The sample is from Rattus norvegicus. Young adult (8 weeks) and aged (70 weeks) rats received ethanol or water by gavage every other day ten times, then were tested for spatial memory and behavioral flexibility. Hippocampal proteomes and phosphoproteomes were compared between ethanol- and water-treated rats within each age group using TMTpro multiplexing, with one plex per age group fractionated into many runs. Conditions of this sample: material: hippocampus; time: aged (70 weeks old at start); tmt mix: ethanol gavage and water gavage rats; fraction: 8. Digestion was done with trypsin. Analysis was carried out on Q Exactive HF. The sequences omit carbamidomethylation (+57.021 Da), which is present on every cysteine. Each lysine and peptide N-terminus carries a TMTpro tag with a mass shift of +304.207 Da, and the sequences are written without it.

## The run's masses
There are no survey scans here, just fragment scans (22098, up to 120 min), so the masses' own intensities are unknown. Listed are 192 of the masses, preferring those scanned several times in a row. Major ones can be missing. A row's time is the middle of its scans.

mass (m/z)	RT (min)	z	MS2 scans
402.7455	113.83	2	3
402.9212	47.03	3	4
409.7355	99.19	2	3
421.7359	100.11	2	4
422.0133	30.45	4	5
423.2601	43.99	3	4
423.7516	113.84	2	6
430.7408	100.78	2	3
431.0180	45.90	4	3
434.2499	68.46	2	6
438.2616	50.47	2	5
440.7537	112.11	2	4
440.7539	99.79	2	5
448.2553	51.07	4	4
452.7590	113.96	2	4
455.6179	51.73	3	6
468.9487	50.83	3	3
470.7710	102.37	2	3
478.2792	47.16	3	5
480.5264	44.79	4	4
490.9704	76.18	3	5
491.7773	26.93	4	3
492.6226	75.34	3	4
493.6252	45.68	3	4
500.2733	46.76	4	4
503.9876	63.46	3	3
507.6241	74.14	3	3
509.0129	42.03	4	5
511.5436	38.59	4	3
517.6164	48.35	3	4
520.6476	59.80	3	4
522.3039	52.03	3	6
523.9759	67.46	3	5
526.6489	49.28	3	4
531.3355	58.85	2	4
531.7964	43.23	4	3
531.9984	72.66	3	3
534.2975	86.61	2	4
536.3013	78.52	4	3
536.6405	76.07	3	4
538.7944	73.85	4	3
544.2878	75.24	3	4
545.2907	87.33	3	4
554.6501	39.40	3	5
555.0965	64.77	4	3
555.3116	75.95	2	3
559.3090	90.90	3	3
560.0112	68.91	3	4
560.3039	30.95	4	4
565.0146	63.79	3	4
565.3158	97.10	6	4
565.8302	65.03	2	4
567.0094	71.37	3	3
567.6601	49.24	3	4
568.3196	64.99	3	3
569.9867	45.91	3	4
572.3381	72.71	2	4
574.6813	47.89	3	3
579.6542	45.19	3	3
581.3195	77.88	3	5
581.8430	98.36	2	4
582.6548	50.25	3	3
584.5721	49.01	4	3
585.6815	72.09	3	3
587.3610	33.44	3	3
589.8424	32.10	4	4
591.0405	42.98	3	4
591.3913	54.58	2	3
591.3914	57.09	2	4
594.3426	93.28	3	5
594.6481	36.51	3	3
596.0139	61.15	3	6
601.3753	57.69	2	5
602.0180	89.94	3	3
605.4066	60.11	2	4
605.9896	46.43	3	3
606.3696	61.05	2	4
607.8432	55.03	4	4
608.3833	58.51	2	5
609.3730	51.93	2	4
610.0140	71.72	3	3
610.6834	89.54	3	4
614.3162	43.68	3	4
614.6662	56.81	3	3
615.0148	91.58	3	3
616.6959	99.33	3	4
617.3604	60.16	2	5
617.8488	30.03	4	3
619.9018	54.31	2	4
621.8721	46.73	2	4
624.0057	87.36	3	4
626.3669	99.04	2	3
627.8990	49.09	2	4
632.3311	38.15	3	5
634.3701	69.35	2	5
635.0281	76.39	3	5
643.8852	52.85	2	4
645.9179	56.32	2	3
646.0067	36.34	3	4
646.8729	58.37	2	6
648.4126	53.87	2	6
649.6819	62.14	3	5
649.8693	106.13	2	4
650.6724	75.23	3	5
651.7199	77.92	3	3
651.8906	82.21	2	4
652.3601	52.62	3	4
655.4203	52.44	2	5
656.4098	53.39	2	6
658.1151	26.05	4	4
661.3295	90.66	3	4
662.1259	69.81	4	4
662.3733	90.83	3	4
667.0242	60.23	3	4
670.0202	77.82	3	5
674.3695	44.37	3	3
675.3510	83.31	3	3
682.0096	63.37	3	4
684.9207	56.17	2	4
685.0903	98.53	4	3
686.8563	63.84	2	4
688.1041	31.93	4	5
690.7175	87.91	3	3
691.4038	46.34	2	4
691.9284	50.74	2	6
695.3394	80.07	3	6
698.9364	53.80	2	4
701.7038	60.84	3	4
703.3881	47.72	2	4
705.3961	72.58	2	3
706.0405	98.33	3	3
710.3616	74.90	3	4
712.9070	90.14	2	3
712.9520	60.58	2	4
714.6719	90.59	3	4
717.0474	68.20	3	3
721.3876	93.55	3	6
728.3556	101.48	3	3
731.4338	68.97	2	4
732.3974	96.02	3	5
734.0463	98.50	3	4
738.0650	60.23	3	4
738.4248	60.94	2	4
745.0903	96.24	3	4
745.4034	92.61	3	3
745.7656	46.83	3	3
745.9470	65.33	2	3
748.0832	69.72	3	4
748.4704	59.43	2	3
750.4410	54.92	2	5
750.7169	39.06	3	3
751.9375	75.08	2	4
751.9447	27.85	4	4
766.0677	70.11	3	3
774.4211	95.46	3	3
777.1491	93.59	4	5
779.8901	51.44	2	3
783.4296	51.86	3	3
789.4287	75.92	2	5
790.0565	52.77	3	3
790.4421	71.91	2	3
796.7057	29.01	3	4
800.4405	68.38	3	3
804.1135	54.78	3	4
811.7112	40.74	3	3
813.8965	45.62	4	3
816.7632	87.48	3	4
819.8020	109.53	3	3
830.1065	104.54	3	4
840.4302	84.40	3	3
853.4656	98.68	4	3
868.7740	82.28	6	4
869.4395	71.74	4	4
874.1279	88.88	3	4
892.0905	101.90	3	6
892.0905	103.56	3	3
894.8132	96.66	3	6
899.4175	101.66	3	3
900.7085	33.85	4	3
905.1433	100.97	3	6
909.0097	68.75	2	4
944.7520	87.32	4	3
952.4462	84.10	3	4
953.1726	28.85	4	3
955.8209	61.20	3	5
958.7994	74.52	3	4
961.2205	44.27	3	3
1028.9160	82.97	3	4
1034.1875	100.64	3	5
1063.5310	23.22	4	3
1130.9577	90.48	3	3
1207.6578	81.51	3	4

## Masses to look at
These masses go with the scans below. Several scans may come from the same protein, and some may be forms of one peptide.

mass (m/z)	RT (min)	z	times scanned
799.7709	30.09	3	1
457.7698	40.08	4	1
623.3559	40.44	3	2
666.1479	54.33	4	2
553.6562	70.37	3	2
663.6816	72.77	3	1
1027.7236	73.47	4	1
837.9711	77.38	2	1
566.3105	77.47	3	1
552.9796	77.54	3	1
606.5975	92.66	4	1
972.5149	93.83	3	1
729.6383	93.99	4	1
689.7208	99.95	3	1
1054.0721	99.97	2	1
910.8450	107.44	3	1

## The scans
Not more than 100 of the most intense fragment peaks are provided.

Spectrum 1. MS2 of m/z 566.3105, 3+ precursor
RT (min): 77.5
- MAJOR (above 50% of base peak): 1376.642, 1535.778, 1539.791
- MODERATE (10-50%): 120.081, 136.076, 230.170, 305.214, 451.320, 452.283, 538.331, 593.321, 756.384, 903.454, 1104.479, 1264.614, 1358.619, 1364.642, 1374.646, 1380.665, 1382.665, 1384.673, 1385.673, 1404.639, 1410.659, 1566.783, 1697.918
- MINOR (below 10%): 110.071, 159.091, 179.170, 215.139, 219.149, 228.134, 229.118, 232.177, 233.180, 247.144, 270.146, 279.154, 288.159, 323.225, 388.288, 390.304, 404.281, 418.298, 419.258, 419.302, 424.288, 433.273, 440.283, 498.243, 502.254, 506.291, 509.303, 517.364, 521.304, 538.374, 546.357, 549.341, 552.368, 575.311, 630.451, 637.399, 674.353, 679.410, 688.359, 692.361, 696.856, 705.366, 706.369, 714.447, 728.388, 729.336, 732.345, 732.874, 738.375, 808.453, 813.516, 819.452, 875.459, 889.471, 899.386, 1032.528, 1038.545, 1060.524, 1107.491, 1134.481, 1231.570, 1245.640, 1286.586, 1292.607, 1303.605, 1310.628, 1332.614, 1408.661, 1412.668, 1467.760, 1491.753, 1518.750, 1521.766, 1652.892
Matched peaks:
* 451.320 = y1 +K
* 637.399 = y2 +W
* 889.471 = y4 +TE(+21.98)
* 1245.640 = y7 +NLE
* 452.283 = b1 +F
* 679.410 = b3 +NL
* 808.453 = b4 +E
* 1060.524 = b6 +TE(+21.98)
* 424.288 = a1
* 538.331 = a2
* 1032.528 = a6
* 120.081 = Imm-F
* 159.091 = Imm-W
* 305.214 = tag ion
Rank 1: FNLETEWK plus a sodium ion in place of a proton (+21.982 Da), site not determined, uncertain, 45%

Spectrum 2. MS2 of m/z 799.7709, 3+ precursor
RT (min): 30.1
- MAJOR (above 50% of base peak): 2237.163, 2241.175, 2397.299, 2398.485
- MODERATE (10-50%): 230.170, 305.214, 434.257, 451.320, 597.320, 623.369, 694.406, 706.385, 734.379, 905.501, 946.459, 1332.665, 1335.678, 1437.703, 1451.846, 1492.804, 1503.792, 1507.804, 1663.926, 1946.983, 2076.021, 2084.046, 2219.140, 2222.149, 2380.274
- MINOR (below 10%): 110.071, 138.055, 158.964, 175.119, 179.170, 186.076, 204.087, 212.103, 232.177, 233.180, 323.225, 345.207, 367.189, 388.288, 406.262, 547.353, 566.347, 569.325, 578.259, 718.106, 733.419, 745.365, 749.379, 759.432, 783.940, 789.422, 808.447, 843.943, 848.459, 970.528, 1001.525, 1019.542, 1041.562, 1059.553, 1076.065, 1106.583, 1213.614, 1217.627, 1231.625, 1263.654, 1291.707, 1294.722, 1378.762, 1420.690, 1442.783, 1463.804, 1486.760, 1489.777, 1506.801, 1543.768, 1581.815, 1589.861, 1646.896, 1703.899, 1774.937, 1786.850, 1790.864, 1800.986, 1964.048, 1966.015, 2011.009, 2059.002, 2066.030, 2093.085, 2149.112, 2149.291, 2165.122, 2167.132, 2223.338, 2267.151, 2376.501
Matched peaks:
* 451.320 = y1 +K
* 566.347 = y2 +D
* 623.369 = y3 +G
* 694.406 = y4 +A
* 808.447 = y5 +N
* 905.501 = y6 +P
* 1019.542 = y7 +N
* 1451.846 = y8 +K
* 783.940 = y9++ +D
* 1663.926 = y10 +P
* 1800.986 = y11 +H
* 1964.048 = y12 +Y
* 434.257 = b1 +E
* 597.320 = b2 +Y
* 734.379 = b3 +H
* 946.459 = b5 +PD
* 1378.762 = b6 +K
* 1492.804 = b7 +N
* 1589.861 = b8 +P
* 1703.899 = b9 +N
* 1774.937 = b10 +A
* 1946.983 = b12 +GD
* 1001.525 = y7-H2O
* 1646.896 = y10-NH3
* 843.943 = b9-NH3++
* 406.262 = a1
* 569.325 = a2
* 706.385 = a3
* 2397.299 = p
* 759.432 = int. PDKN
* 970.528 = int. PDKNPN
* 110.071 = Imm-H
* 305.214 = tag ion
Rank 1: EYHPDKNPNAGDK, secure, 99%

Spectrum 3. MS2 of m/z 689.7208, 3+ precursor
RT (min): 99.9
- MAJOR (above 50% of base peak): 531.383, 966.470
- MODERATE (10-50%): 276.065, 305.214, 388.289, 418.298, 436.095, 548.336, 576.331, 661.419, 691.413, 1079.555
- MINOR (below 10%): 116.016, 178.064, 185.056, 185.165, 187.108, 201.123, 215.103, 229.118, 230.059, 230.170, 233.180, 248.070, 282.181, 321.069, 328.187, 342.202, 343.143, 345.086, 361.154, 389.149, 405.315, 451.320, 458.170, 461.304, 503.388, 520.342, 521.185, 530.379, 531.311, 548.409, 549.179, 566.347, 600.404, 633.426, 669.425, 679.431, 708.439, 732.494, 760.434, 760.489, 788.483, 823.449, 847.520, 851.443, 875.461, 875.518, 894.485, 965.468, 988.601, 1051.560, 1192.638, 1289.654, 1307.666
Matched peaks: nothing assigned
Rank 1: none found

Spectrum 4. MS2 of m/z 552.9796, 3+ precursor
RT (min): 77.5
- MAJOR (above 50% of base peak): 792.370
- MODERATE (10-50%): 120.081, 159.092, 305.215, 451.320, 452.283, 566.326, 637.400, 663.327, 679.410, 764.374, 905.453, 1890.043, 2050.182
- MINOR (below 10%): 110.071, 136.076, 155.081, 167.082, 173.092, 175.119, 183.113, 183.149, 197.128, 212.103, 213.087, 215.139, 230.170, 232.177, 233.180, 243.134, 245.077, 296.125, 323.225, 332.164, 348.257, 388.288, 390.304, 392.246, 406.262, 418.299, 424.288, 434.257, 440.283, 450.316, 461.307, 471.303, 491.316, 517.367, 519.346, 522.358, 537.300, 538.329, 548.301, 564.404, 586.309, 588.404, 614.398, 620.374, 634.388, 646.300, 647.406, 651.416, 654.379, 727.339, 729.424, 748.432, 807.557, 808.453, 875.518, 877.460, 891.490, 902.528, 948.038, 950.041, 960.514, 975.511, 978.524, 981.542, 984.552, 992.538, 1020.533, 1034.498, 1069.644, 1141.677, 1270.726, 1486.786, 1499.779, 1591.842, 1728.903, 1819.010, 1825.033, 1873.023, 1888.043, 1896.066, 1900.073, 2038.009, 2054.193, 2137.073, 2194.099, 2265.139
Matched peaks:
* 451.320 = y1 +K
* 637.400 = y2 +W
* 748.432 = y3 +E(-18.01)
* 978.524 = y5 +ET
* 452.283 = b1 +F
* 566.326 = b2 +N
* 679.410 = b3 +L
* 808.453 = b4 +E
* 1020.533 = b6 +TE(-18.01)
* 620.374 = y2-NH3
* 960.514 = y5-H2O
* 537.300 = y6-H2O++
* 891.490 = b5-H2O
* 424.288 = a1
* 538.329 = a2
* 651.416 = a3
* 992.538 = a6
* 120.081 = Imm-F
* 159.092 = Imm-W
* 305.215 = tag ion
Rank 1: FNLETE(-18.01)WK, uncertain, 50% or FNLET(-18.01)EWK, uncertain, 40%
The doubt is over which residue is modified.

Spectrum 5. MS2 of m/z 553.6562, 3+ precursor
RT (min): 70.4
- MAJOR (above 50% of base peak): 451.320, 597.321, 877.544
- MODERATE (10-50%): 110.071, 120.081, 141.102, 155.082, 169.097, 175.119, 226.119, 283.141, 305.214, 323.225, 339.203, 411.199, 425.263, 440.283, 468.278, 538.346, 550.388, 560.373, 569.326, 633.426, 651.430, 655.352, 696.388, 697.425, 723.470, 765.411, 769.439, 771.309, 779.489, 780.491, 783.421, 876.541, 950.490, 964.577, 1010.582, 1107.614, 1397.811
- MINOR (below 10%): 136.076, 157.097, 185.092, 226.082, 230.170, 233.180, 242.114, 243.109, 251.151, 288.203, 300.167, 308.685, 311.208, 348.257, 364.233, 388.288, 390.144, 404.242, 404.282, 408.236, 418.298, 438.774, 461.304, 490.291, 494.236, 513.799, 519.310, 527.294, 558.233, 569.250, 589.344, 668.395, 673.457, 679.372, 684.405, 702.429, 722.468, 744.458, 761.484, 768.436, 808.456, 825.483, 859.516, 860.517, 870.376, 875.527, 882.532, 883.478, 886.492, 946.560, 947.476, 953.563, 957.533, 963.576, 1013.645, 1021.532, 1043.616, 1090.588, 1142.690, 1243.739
Matched peaks:
* 175.119 = y1 +R
* 288.203 = y2 +L
* 425.263 = y3 +H
* 538.346 = y4 +L
* 651.430 = y5 +L
* 722.468 = y6 +A
* 779.489 = y7 +G
* 876.541 = y8 +P
* 438.774 = y8++
* 963.576 = y9 +S
* 468.278 = b1 +Y
* 597.321 = b2 +E
* 696.388 = b3 +V
* 783.421 = b4 +S
* 408.236 = y3-NH3
* 859.516 = y8-NH3
* 765.411 = b4-H2O
* 440.283 = a1
* 569.326 = a2
* 668.395 = a3
* 226.119 = int. PGA
* 242.114 = int. SPG
* 339.203 = int. PGAL
* 364.233 = int. LLH
* 589.344 = int. PGALLH
* 110.071 = Imm-H
* 136.076 = Imm-Y
* 305.214 = tag ion
Rank 1: YEVSPGALLHLR, secure, 99%

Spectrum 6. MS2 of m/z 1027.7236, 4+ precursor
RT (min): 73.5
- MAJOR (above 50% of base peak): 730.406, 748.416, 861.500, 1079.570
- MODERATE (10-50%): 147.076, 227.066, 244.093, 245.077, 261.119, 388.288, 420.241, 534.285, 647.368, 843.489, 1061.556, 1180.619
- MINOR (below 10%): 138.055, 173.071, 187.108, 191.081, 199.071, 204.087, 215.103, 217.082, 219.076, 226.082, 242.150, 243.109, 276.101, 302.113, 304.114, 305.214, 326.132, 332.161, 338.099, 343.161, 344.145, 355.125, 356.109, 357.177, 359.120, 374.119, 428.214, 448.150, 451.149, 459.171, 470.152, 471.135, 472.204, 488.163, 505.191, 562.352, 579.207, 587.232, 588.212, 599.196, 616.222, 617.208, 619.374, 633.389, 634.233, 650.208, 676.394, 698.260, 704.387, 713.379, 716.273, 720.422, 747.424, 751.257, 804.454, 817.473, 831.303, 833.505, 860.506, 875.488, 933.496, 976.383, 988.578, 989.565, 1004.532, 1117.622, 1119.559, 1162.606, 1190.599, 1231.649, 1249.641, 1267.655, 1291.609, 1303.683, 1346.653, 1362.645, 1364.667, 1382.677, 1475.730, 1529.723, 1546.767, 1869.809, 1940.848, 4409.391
Matched peaks:
* 147.076 = y1 +Q
* 261.119 = y2 +N
* 505.191 = y4 +DE
* 634.233 = y5 +E
* 976.383 = y8 +QDV
* 420.241 = b1 +D
* 534.285 = b2 +N
* 647.368 = b3 +L
* 748.416 = b4 +T
* 861.500 = b5 +L
* 1079.570 = b6 +W(+31.99)
* 1180.619 = b7 +T
* 1267.655 = b8 +S
* 1382.677 = b9 +D
* 1529.723 = b10 +M(+15.99)
* 243.109 = y2-H2O
* 244.093 = y2-NH3
* 488.163 = y4-NH3
* 616.222 = y5-H2O
* 617.208 = y5-NH3
* 716.273 = y6-NH3
* 831.303 = y7-NH3
* 730.406 = b4-H2O
* 843.489 = b5-H2O
* 1061.556 = b6-H2O
* 1162.606 = b7-H2O
* 1249.641 = b8-H2O
* 1364.667 = b9-H2O
* 1869.809 = b14-NH3
* 619.374 = a3
* 720.422 = a4
* 833.505 = a5
* 187.108 = int. DV-CO
* 215.103 = int. DV
* 217.082 = int. ED-CO
* 227.066 = int. ED-H2O
* 242.150 = int. LQ
* 245.077 = int. ED
* 276.101 = int. M(+15.99)Q
* 304.114 = int. TSD
* 326.132 = int. DVE-H2O
* 332.161 = int. LW(+31.99)
* 343.161 = int. QDV
* 344.145 = int. DVE
* 356.109 = int. EDE-H2O
* 357.177 = int. LQD
* 359.120 = int. DEN
* 374.119 = int. EDE
* 428.214 = int. ALQD
* 448.150 = int. DM(+15.99)QG
* 451.149 = int. TSDM(+15.99)
* 459.171 = int. DVED
* 472.204 = int. QDVE
* 562.352 = int. KE
* 633.389 = int. KEA
* 676.394 = int. NKE
* 804.454 = int. EQNK
* 305.214 = tag ion
Rank 1: DNLTLW(+31.99)TSDM(+15.99)QGDGEEQNKEALQDVEDENQ, probable, 90%

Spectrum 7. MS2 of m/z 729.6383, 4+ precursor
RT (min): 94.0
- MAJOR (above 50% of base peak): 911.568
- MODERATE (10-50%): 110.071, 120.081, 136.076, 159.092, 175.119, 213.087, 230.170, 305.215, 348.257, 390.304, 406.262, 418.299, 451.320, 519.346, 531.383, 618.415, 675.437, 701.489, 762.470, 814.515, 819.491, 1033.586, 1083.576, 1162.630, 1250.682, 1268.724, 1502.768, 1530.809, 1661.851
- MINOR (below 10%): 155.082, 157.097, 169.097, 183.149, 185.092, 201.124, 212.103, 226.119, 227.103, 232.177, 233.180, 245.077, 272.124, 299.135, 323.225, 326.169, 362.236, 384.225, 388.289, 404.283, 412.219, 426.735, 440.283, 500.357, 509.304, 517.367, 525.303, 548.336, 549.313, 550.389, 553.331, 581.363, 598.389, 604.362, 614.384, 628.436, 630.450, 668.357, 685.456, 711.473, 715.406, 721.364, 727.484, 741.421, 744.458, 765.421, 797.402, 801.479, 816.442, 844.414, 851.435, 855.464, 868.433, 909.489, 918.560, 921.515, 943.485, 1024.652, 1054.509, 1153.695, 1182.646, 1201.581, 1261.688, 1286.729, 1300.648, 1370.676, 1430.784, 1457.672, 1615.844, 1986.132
Matched peaks:
* 451.320 = y1 +K
* 614.384 = y2 +Y
* 816.442 = y4 +SD
* 406.262 = b1 +T
* 553.331 = b2 +F
* 668.357 = b3 +D
* 797.402 = b4 +E
* 1530.809 = b7 +WKD
* 1661.851 = b8 +M
* 120.081 = Imm-F
* 136.076 = Imm-Y
* 159.092 = Imm-W
* 305.215 = tag ion
Rank 1: TFDEWKDMIPDLSDYK, secure, 99%

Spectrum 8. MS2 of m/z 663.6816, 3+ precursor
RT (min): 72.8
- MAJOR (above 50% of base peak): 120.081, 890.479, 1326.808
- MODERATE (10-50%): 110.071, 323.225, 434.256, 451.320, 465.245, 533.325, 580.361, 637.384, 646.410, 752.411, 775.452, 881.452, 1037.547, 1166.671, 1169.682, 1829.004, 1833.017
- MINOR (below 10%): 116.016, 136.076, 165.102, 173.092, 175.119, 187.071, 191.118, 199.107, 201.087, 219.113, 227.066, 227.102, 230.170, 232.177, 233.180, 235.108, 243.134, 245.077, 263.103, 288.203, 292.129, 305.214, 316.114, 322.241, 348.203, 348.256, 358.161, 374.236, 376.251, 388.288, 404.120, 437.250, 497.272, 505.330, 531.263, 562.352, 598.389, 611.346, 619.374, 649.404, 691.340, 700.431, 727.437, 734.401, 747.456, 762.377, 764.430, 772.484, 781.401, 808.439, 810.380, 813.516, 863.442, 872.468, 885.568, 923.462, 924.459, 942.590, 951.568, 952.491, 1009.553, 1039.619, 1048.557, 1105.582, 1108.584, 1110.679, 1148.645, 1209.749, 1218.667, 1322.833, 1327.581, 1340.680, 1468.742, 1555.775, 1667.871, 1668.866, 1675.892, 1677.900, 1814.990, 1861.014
Matched peaks:
* 451.320 = y1 +K
* 580.361 = y2 +E
* 637.384 = y3 +G
* 752.411 = y4 +D
* 881.452 = y5 +E
* 952.491 = y6 +A
* 1555.775 = y11
* 434.256 = b1 +E
* 533.325 = b2 +V
* 646.410 = b3 +L
* 775.452 = b4 +E
* 890.479 = b5 +D
* 1037.547 = b6 +F
* 1108.584 = b7 +A
* 562.352 = y2-H2O
* 619.374 = y3-H2O
* 734.401 = y4-H2O
* 863.442 = y5-H2O
* 872.468 = b5-H2O
* 505.330 = a2
* 747.456 = a4
* 1009.553 = a6
* 173.092 = int. AE-CO
* 187.071 = int. GE
* 191.118 = int. FA-CO
* 201.087 = int. AE
* 219.113 = int. FA
* 227.066 = int. ED-H2O
* 235.108 = int. DF-CO
* 243.134 = int. LE
* 245.077 = int. ED
* 263.103 = int. DF
* 316.114 = int. AED
* 358.161 = int. LED
* 120.081 = Imm-F
* 305.214 = tag ion
Rank 1: EVLEDFAEDGEK, secure, 99%

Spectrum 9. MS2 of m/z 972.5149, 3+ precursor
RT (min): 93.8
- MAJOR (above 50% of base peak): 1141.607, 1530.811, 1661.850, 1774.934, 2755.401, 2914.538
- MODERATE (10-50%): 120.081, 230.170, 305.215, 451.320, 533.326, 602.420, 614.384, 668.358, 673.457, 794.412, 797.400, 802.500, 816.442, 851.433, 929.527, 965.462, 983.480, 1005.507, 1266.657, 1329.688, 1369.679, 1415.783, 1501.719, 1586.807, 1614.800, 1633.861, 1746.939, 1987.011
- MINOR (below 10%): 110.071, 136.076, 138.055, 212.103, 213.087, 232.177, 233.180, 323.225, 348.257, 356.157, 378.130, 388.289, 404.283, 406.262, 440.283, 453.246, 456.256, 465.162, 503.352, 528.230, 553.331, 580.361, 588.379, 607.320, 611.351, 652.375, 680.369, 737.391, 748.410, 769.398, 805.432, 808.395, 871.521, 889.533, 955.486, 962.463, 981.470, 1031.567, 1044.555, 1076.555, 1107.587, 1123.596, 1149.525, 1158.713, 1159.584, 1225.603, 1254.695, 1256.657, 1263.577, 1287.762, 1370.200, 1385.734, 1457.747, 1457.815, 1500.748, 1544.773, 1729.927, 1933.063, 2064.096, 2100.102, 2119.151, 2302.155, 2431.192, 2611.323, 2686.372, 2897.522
Same neutral mass as scan 7, at another charge and at about the same time. Recurring here: that scan's b2, b3, b4, b7, b8, y1, y2 and y4.
Matched peaks:
* 451.320 = y1 +K
* 614.384 = y2 +Y
* 816.442 = y4 +SD
* 929.527 = y5 +L
* 1044.555 = y6 +D
* 1141.607 = y7 +P
* 1254.695 = y8 +I
* 1385.734 = y9 +M
* 1500.748 = y10 +D
* 1933.063 = y11 +K
* 2119.151 = y12 +W
* 406.262 = b1 +T
* 553.331 = b2 +F
* 668.358 = b3 +D
* 797.400 = b4 +E
* 983.480 = b5 +W
* 1415.783 = b6 +K
* 1530.811 = b7 +D
* 1661.850 = b8 +M
* 1774.934 = b9 +I
* 1987.011 = b11 +PD
* 2100.102 = b12 +L
* 2302.155 = b14 +SD
* 1123.596 = y7-H2O
* 965.462 = b5-H2O
* 955.486 = a5
* 1633.861 = a8
* 1746.939 = a9
* 213.087 = int. PD
* 528.230 = int. PDLSD
* 120.081 = Imm-F
* 136.076 = Imm-Y
* 305.215 = tag ion
Rank 1: TFDEWKDMIPDLSDYK, secure, 99%

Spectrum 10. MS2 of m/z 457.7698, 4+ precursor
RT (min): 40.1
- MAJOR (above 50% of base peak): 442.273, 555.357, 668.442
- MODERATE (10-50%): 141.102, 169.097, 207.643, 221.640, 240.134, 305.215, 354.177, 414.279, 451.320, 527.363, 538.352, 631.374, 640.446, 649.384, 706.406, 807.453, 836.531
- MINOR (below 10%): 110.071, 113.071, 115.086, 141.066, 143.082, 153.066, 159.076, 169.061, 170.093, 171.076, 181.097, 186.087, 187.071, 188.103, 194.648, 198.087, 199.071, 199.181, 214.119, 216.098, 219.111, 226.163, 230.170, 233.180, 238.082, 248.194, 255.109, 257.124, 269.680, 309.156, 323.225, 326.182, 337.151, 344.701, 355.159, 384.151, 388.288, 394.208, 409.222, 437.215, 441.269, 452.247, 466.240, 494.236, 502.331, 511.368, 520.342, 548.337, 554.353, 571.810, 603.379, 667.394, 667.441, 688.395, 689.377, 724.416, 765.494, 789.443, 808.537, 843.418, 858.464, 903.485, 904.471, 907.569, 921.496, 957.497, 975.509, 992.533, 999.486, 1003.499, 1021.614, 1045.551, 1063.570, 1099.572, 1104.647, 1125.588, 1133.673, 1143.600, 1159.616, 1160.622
Matched peaks:
* 451.320 = y1 +K
* 226.163 = y1++
* 538.352 = y2 +S
* 269.680 = y2++
* 649.384 = y3 +E(-18.01)
* 706.406 = y4 +G
* 807.453 = y5 +T
* 921.496 = y6 +N
* 992.533 = y7 +A
* 1063.570 = y8 +A
* 1160.622 = y9 +P
* 442.273 = b1 +H
* 221.640 = b1++
* 555.357 = b2 +L
* 668.442 = b3 +I
* 765.494 = b4 +P
* 836.531 = b5 +A
* 907.569 = b6 +A
* 1021.614 = b7 +N
* 689.377 = b11++
* 520.342 = y2-H2O
* 631.374 = y3-H2O
* 688.395 = y4-H2O
* 344.701 = y4-H2O++
* 789.443 = y5-H2O
* 903.485 = y6-H2O
* 904.471 = y6-NH3
* 452.247 = y6-H2O++
* 975.509 = y7-NH3
* 1045.551 = y8-H2O
* 1143.600 = y9-NH3
* 571.810 = y9-H2O++
* 1104.647 = b8-H2O
* 414.279 = a1
* 527.363 = a2
* 640.446 = a3
* 808.537 = a5
* 115.086 = int. AA-CO
* 141.066 = int. GE(-18.01)-CO
* 141.102 = int. PA-CO
* 143.082 = int. AA
* 159.076 = int. TG
* 169.061 = int. GE(-18.01)
* 169.097 = int. PA
* 171.076 = int. E(-18.01)S-CO
* 186.087 = int. AN
* 188.103 = int. NT-CO
* 198.087 = int. NT-H2O
* 199.071 = int. E(-18.01)S
* 216.098 = int. NT
* 240.134 = int. PAA
* 257.124 = int. AAN
* 354.177 = int. PAAN
* 384.151 = int. NTGE(-18.01)
* 110.071 = Imm-H
* 305.215 = tag ion
Rank 1: HLIPAANTGE(-18.01)SK, uncertain, 55% or HLIPAANT(-18.01)GESK, outside chance, 25% or HLIPAANTGES(-18.01)K, outside chance, 5%
The doubt is over which residue is modified.

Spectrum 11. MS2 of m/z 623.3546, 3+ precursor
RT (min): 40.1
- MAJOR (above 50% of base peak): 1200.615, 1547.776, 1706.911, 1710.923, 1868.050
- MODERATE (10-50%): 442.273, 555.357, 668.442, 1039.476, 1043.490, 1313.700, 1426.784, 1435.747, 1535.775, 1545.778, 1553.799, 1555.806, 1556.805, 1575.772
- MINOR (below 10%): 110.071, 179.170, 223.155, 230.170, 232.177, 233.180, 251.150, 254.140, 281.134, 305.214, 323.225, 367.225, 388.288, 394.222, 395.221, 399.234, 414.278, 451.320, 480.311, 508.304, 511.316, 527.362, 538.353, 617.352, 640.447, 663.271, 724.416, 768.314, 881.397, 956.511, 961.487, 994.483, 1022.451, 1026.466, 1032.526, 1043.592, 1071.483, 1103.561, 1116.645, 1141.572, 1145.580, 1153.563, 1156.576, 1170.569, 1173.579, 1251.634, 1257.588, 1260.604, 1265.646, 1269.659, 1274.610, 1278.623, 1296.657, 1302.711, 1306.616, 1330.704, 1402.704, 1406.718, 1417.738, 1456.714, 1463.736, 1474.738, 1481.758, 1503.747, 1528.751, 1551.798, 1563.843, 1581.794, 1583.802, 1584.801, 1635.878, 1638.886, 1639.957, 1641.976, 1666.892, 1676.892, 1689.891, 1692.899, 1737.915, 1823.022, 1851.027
Matched peaks: nothing assigned
Rank 1: no peptide assigned

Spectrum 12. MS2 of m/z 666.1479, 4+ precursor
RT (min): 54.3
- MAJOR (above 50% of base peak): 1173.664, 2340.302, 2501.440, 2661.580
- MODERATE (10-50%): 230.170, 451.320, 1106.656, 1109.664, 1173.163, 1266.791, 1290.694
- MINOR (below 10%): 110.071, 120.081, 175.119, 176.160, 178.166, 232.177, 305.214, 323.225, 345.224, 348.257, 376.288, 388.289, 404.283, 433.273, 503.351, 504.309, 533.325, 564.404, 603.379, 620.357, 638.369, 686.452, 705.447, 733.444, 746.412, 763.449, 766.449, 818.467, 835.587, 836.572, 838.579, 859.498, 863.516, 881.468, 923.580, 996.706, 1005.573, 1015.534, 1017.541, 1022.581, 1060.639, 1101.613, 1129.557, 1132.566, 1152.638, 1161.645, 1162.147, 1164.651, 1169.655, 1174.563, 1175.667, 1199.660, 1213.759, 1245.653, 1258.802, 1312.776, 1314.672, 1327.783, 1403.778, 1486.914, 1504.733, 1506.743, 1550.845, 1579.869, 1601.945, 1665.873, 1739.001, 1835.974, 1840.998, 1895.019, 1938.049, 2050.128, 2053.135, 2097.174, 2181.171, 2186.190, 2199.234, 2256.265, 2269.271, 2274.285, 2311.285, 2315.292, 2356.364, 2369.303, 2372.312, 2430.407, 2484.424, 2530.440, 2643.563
Matched peaks:
* 451.320 = y1 +K
* 564.404 = y2 +L
* 996.706 = y3 +K
* 1258.802 = y5 +FD
* 686.452 = y6++ +I
* 1486.914 = y7 +D
* 1601.945 = y8 +D
* 1739.001 = y9 +H
* 923.580 = b3 +GKE
* 1060.639 = b4 +H
* 1175.667 = b5 +D
* 1290.694 = b6 +D
* 1403.778 = b7 +I
* 1550.845 = b8 +F
* 1665.873 = b9 +D
* 2661.580 = p
* 110.071 = Imm-H
* 120.081 = Imm-F
* 305.214 = tag ion
Rank 1: GKEHDDIFDKLK, probable, 90%

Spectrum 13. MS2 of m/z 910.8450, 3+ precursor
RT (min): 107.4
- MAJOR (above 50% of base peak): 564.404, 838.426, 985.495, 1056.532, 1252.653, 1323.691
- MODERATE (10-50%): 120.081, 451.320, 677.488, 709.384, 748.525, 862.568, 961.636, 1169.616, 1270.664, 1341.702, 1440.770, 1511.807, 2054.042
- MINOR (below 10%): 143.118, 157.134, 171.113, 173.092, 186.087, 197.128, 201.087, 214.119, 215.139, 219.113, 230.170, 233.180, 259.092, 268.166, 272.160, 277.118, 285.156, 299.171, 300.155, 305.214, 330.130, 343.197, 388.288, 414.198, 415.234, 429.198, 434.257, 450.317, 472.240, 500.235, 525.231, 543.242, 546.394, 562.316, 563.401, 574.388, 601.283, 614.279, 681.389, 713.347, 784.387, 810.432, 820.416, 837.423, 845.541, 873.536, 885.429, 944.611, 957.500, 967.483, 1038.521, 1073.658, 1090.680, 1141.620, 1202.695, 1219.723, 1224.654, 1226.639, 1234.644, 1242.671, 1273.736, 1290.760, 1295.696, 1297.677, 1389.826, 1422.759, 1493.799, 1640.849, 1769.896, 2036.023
Matched peaks:
* 451.320 = y1 +K
* 564.404 = y2 +L
* 677.488 = y3 +I
* 748.525 = y4 +A
* 862.568 = y5 +N
* 961.636 = y6 +V
* 1090.680 = y7 +E
* 1219.723 = y8 +E
* 1290.760 = y9 +A
* 1389.826 = y10 +V
* 434.257 = b1 +E
* 562.316 = b2 +Q
* 709.384 = b3 +F
* 838.426 = b4 +E
* 985.495 = b5 +F
* 1056.532 = b6 +A
* 1169.616 = b7 +L
* 1270.664 = b8 +T
* 1341.702 = b9 +A
* 1440.770 = b10 +V
* 1511.807 = b11 +A
* 1640.849 = b12 +E
* 1769.896 = b13 +E
* 2054.042 = b16 +VNA
* 546.394 = y2-H2O
* 845.541 = y5-NH3
* 944.611 = y6-NH3
* 1073.658 = y7-NH3
* 1202.695 = y8-NH3
* 1273.736 = y9-NH3
* 820.416 = b4-H2O
* 967.483 = b5-H2O
* 1038.521 = b6-H2O
* 1252.653 = b8-H2O
* 1323.691 = b9-H2O
* 1422.759 = b10-H2O
* 1493.799 = b11-H2O
* 2036.023 = b16-H2O
* 681.389 = a3
* 810.432 = a4
* 957.500 = a5
* 1141.620 = a7
* 1242.671 = a8
* 143.118 = int. AV-CO
* 171.113 = int. AV
* 173.092 = int. TA
* 186.087 = int. NA
* 197.128 = int. LT-H2O
* 201.087 = int. AE
* 214.119 = int. VN
* 215.139 = int. LT
* 219.113 = int. FA
* 259.092 = int. EE
* 272.160 = int. TAV
* 277.118 = int. FE
* 285.156 = int. VNA
* 299.171 = int. NAI
* 300.155 = int. VAE
* 330.130 = int. AEE
* 343.197 = int. TAVA
* 414.198 = int. EVNA
* 429.198 = int. VAEE
* 120.081 = Imm-F
* 305.214 = tag ion
Rank 1: EQFEFALTAVAEEVNAILK, secure, 99%

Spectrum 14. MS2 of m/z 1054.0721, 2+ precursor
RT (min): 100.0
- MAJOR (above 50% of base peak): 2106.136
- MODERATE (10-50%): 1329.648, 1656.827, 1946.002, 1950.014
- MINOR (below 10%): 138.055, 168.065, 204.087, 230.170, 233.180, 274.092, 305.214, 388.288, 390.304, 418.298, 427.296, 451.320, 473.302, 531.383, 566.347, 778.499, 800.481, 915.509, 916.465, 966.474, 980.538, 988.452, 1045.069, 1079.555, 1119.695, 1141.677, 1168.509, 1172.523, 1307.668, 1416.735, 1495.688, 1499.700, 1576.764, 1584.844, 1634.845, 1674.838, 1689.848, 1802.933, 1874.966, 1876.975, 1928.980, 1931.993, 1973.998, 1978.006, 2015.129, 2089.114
Matched peaks:
* 451.320 = y1 +K
* 566.347 = y2 +D
* 778.499 = y4 +VL
* 915.509 = y5 +D(+21.98)
* 1141.677 = y7 +IL
* 1416.735 = y9 +CD
* 1576.764 = y10 +C
* 1689.848 = y11 +I
* 418.298 = b1 +L
* 531.383 = b2 +I
* 966.474 = b5 +CCD
* 1079.555 = b6 +I
* 1329.648 = b8 +LD(+21.98)
* 1656.827 = b11 +VLD
* 390.304 = a1
* 1045.069 = p-H2O++
* 305.214 = tag ion
Rank 1: LICCDILDVLDK with a sodium ion in place of a proton (+21.982 Da); the site is not settled, probable, 90%

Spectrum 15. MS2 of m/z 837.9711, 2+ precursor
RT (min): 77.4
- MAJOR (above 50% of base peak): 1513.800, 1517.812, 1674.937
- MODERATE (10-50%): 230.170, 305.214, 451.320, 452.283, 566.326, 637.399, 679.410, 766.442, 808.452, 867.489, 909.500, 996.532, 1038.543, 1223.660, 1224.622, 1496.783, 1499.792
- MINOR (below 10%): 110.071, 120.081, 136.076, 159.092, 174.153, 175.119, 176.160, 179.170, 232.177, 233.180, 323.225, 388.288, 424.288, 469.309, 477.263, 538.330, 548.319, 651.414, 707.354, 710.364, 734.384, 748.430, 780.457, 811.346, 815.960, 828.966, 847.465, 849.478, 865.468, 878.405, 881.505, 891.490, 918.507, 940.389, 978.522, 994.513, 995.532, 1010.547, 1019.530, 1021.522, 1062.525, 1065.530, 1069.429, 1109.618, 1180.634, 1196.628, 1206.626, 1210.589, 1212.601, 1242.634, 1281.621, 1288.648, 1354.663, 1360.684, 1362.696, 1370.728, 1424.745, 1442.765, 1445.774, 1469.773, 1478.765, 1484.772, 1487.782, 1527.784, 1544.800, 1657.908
Matched peaks:
* 451.320 = y1 +K
* 637.399 = y2 +W
* 766.442 = y3 +E
* 867.489 = y4 +T
* 996.532 = y5 +E
* 1109.618 = y6 +L
* 1223.660 = y7 +N
* 452.283 = b1 +F
* 566.326 = b2 +N
* 679.410 = b3 +L
* 808.452 = b4 +E
* 909.500 = b5 +T
* 1038.543 = b6 +E
* 1224.622 = b7 +W
* 748.430 = y3-H2O
* 849.478 = y4-H2O
* 978.522 = y5-H2O
* 548.319 = b2-H2O
* 891.490 = b5-H2O
* 1021.522 = b6-NH3
* 424.288 = a1
* 538.330 = a2
* 651.414 = a3
* 780.457 = a4
* 881.505 = a5
* 1010.547 = a6
* 1196.628 = a7
* 828.966 = p-H2O++
* 1674.937 = p
* 120.081 = Imm-F
* 159.092 = Imm-W
* 305.214 = tag ion
Rank 1: FNLETEWK, secure, 99%

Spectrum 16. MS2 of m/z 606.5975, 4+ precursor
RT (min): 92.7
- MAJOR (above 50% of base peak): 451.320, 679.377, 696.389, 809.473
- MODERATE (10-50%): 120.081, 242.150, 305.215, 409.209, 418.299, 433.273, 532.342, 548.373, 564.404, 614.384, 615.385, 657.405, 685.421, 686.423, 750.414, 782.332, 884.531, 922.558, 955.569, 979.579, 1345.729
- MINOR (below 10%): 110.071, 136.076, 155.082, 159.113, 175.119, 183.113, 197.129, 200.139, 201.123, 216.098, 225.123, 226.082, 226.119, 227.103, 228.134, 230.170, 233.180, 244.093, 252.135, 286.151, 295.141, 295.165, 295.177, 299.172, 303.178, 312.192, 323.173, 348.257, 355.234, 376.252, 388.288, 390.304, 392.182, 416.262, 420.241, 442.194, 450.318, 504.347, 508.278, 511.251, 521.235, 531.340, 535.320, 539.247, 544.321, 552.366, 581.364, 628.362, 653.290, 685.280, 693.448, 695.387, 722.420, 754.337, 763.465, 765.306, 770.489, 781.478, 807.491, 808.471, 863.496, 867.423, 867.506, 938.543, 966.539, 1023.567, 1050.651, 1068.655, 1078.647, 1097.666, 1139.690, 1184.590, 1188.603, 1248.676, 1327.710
Matched peaks:
* 451.320 = y1 +K
* 564.404 = y2 +L
* 693.448 = y3 +E
* 807.491 = y4 +N
* 1023.567 = y6 +SE
* 1248.676 = y9 +PGA
* 1345.729 = y10 +P
* 418.299 = b1 +L
* 581.364 = b2 +Y
* 696.389 = b3 +D
* 809.473 = b4 +I
* 922.558 = b5 +L
* 979.579 = b6 +G
* 1078.647 = b7 +V
* 1327.710 = y10-H2O
* 390.304 = a1
* 781.478 = a4
* 1050.651 = a7
* 216.098 = int. GAS
* 226.119 = int. PGA
* 252.135 = int. PPG
* 323.173 = int. PPGA
* 392.182 = int. YDI
* 442.194 = int. PGASE
* 539.247 = int. PPGASE
* 136.076 = Imm-Y
* 305.215 = tag ion
Rank 1: LYDILGVPPGASENELK, secure, 99%

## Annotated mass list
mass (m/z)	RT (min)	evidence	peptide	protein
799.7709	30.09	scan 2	EYHPDKNPNAGDK	Dnaja2
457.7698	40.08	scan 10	HLIPAANTGE(-18.01)SK (site uncertain)	Ywhae
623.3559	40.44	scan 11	unknown	-
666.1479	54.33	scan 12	GKEHDDIFDKLK	Opa1
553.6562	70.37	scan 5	YEVSPGALLHLR	Ptprn2
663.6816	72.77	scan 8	EVLEDFAEDGEK	Opa1
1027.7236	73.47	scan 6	DNLTLW(+31.99)TSDM(+15.99)QGDGEEQNKEALQDVEDENQ	Ywhae
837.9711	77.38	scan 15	FNLETEWK	Opa1
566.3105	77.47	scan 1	FNLETEWK plus a sodium ion in place of a proton (+21.982 Da), site not determined (only a guess)	Opa1, if the peptide is right
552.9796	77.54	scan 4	FNLETE(-18.01)WK (site uncertain)	Opa1
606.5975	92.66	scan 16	LYDILGVPPGASENELK	Dnaja2
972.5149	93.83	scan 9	TFDEWKDMIPDLSDYK	Opa1
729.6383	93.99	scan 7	TFDEWKDMIPDLSDYK	Opa1
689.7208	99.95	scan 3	unknown	-
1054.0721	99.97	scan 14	LICCDILDVLDK, carrying a sodium ion in place of a proton (+21.982 Da) at an undetermined site	Ywhae
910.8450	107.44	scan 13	EQFEFALTAVAEEVNAILK	Ptprn2

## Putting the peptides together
- Scans 2 and 16: 2 peptides of DnaJ homolog subfamily A member 2 (Dnaja2, O35824). These scans cover residues 9-25 and 34-46 of its 412 residues.
- Scans 4, 7, 8, 9, 12 and 15: 4 peptides of Dynamin-like GTPase OPA1, mitochondrial (Opa1, Q2TA68). These scans cover residues 118-133, 572-579, 690-701 and 912-923 of its 960 residues. Scan 1 may belong here too.
- Scans 5 and 13: 2 peptides of Receptor-type tyrosine-protein phosphatase N2 (Ptprn2, Q63475). These scans cover residues 71-82 and 982-1000 of its 1004 residues.
- Scans 6, 10 and 14: 3 peptides of 14-3-3 protein epsilon (Ywhae, P62260). These scans cover residues 95-118 and 226-255 of its 255 residues.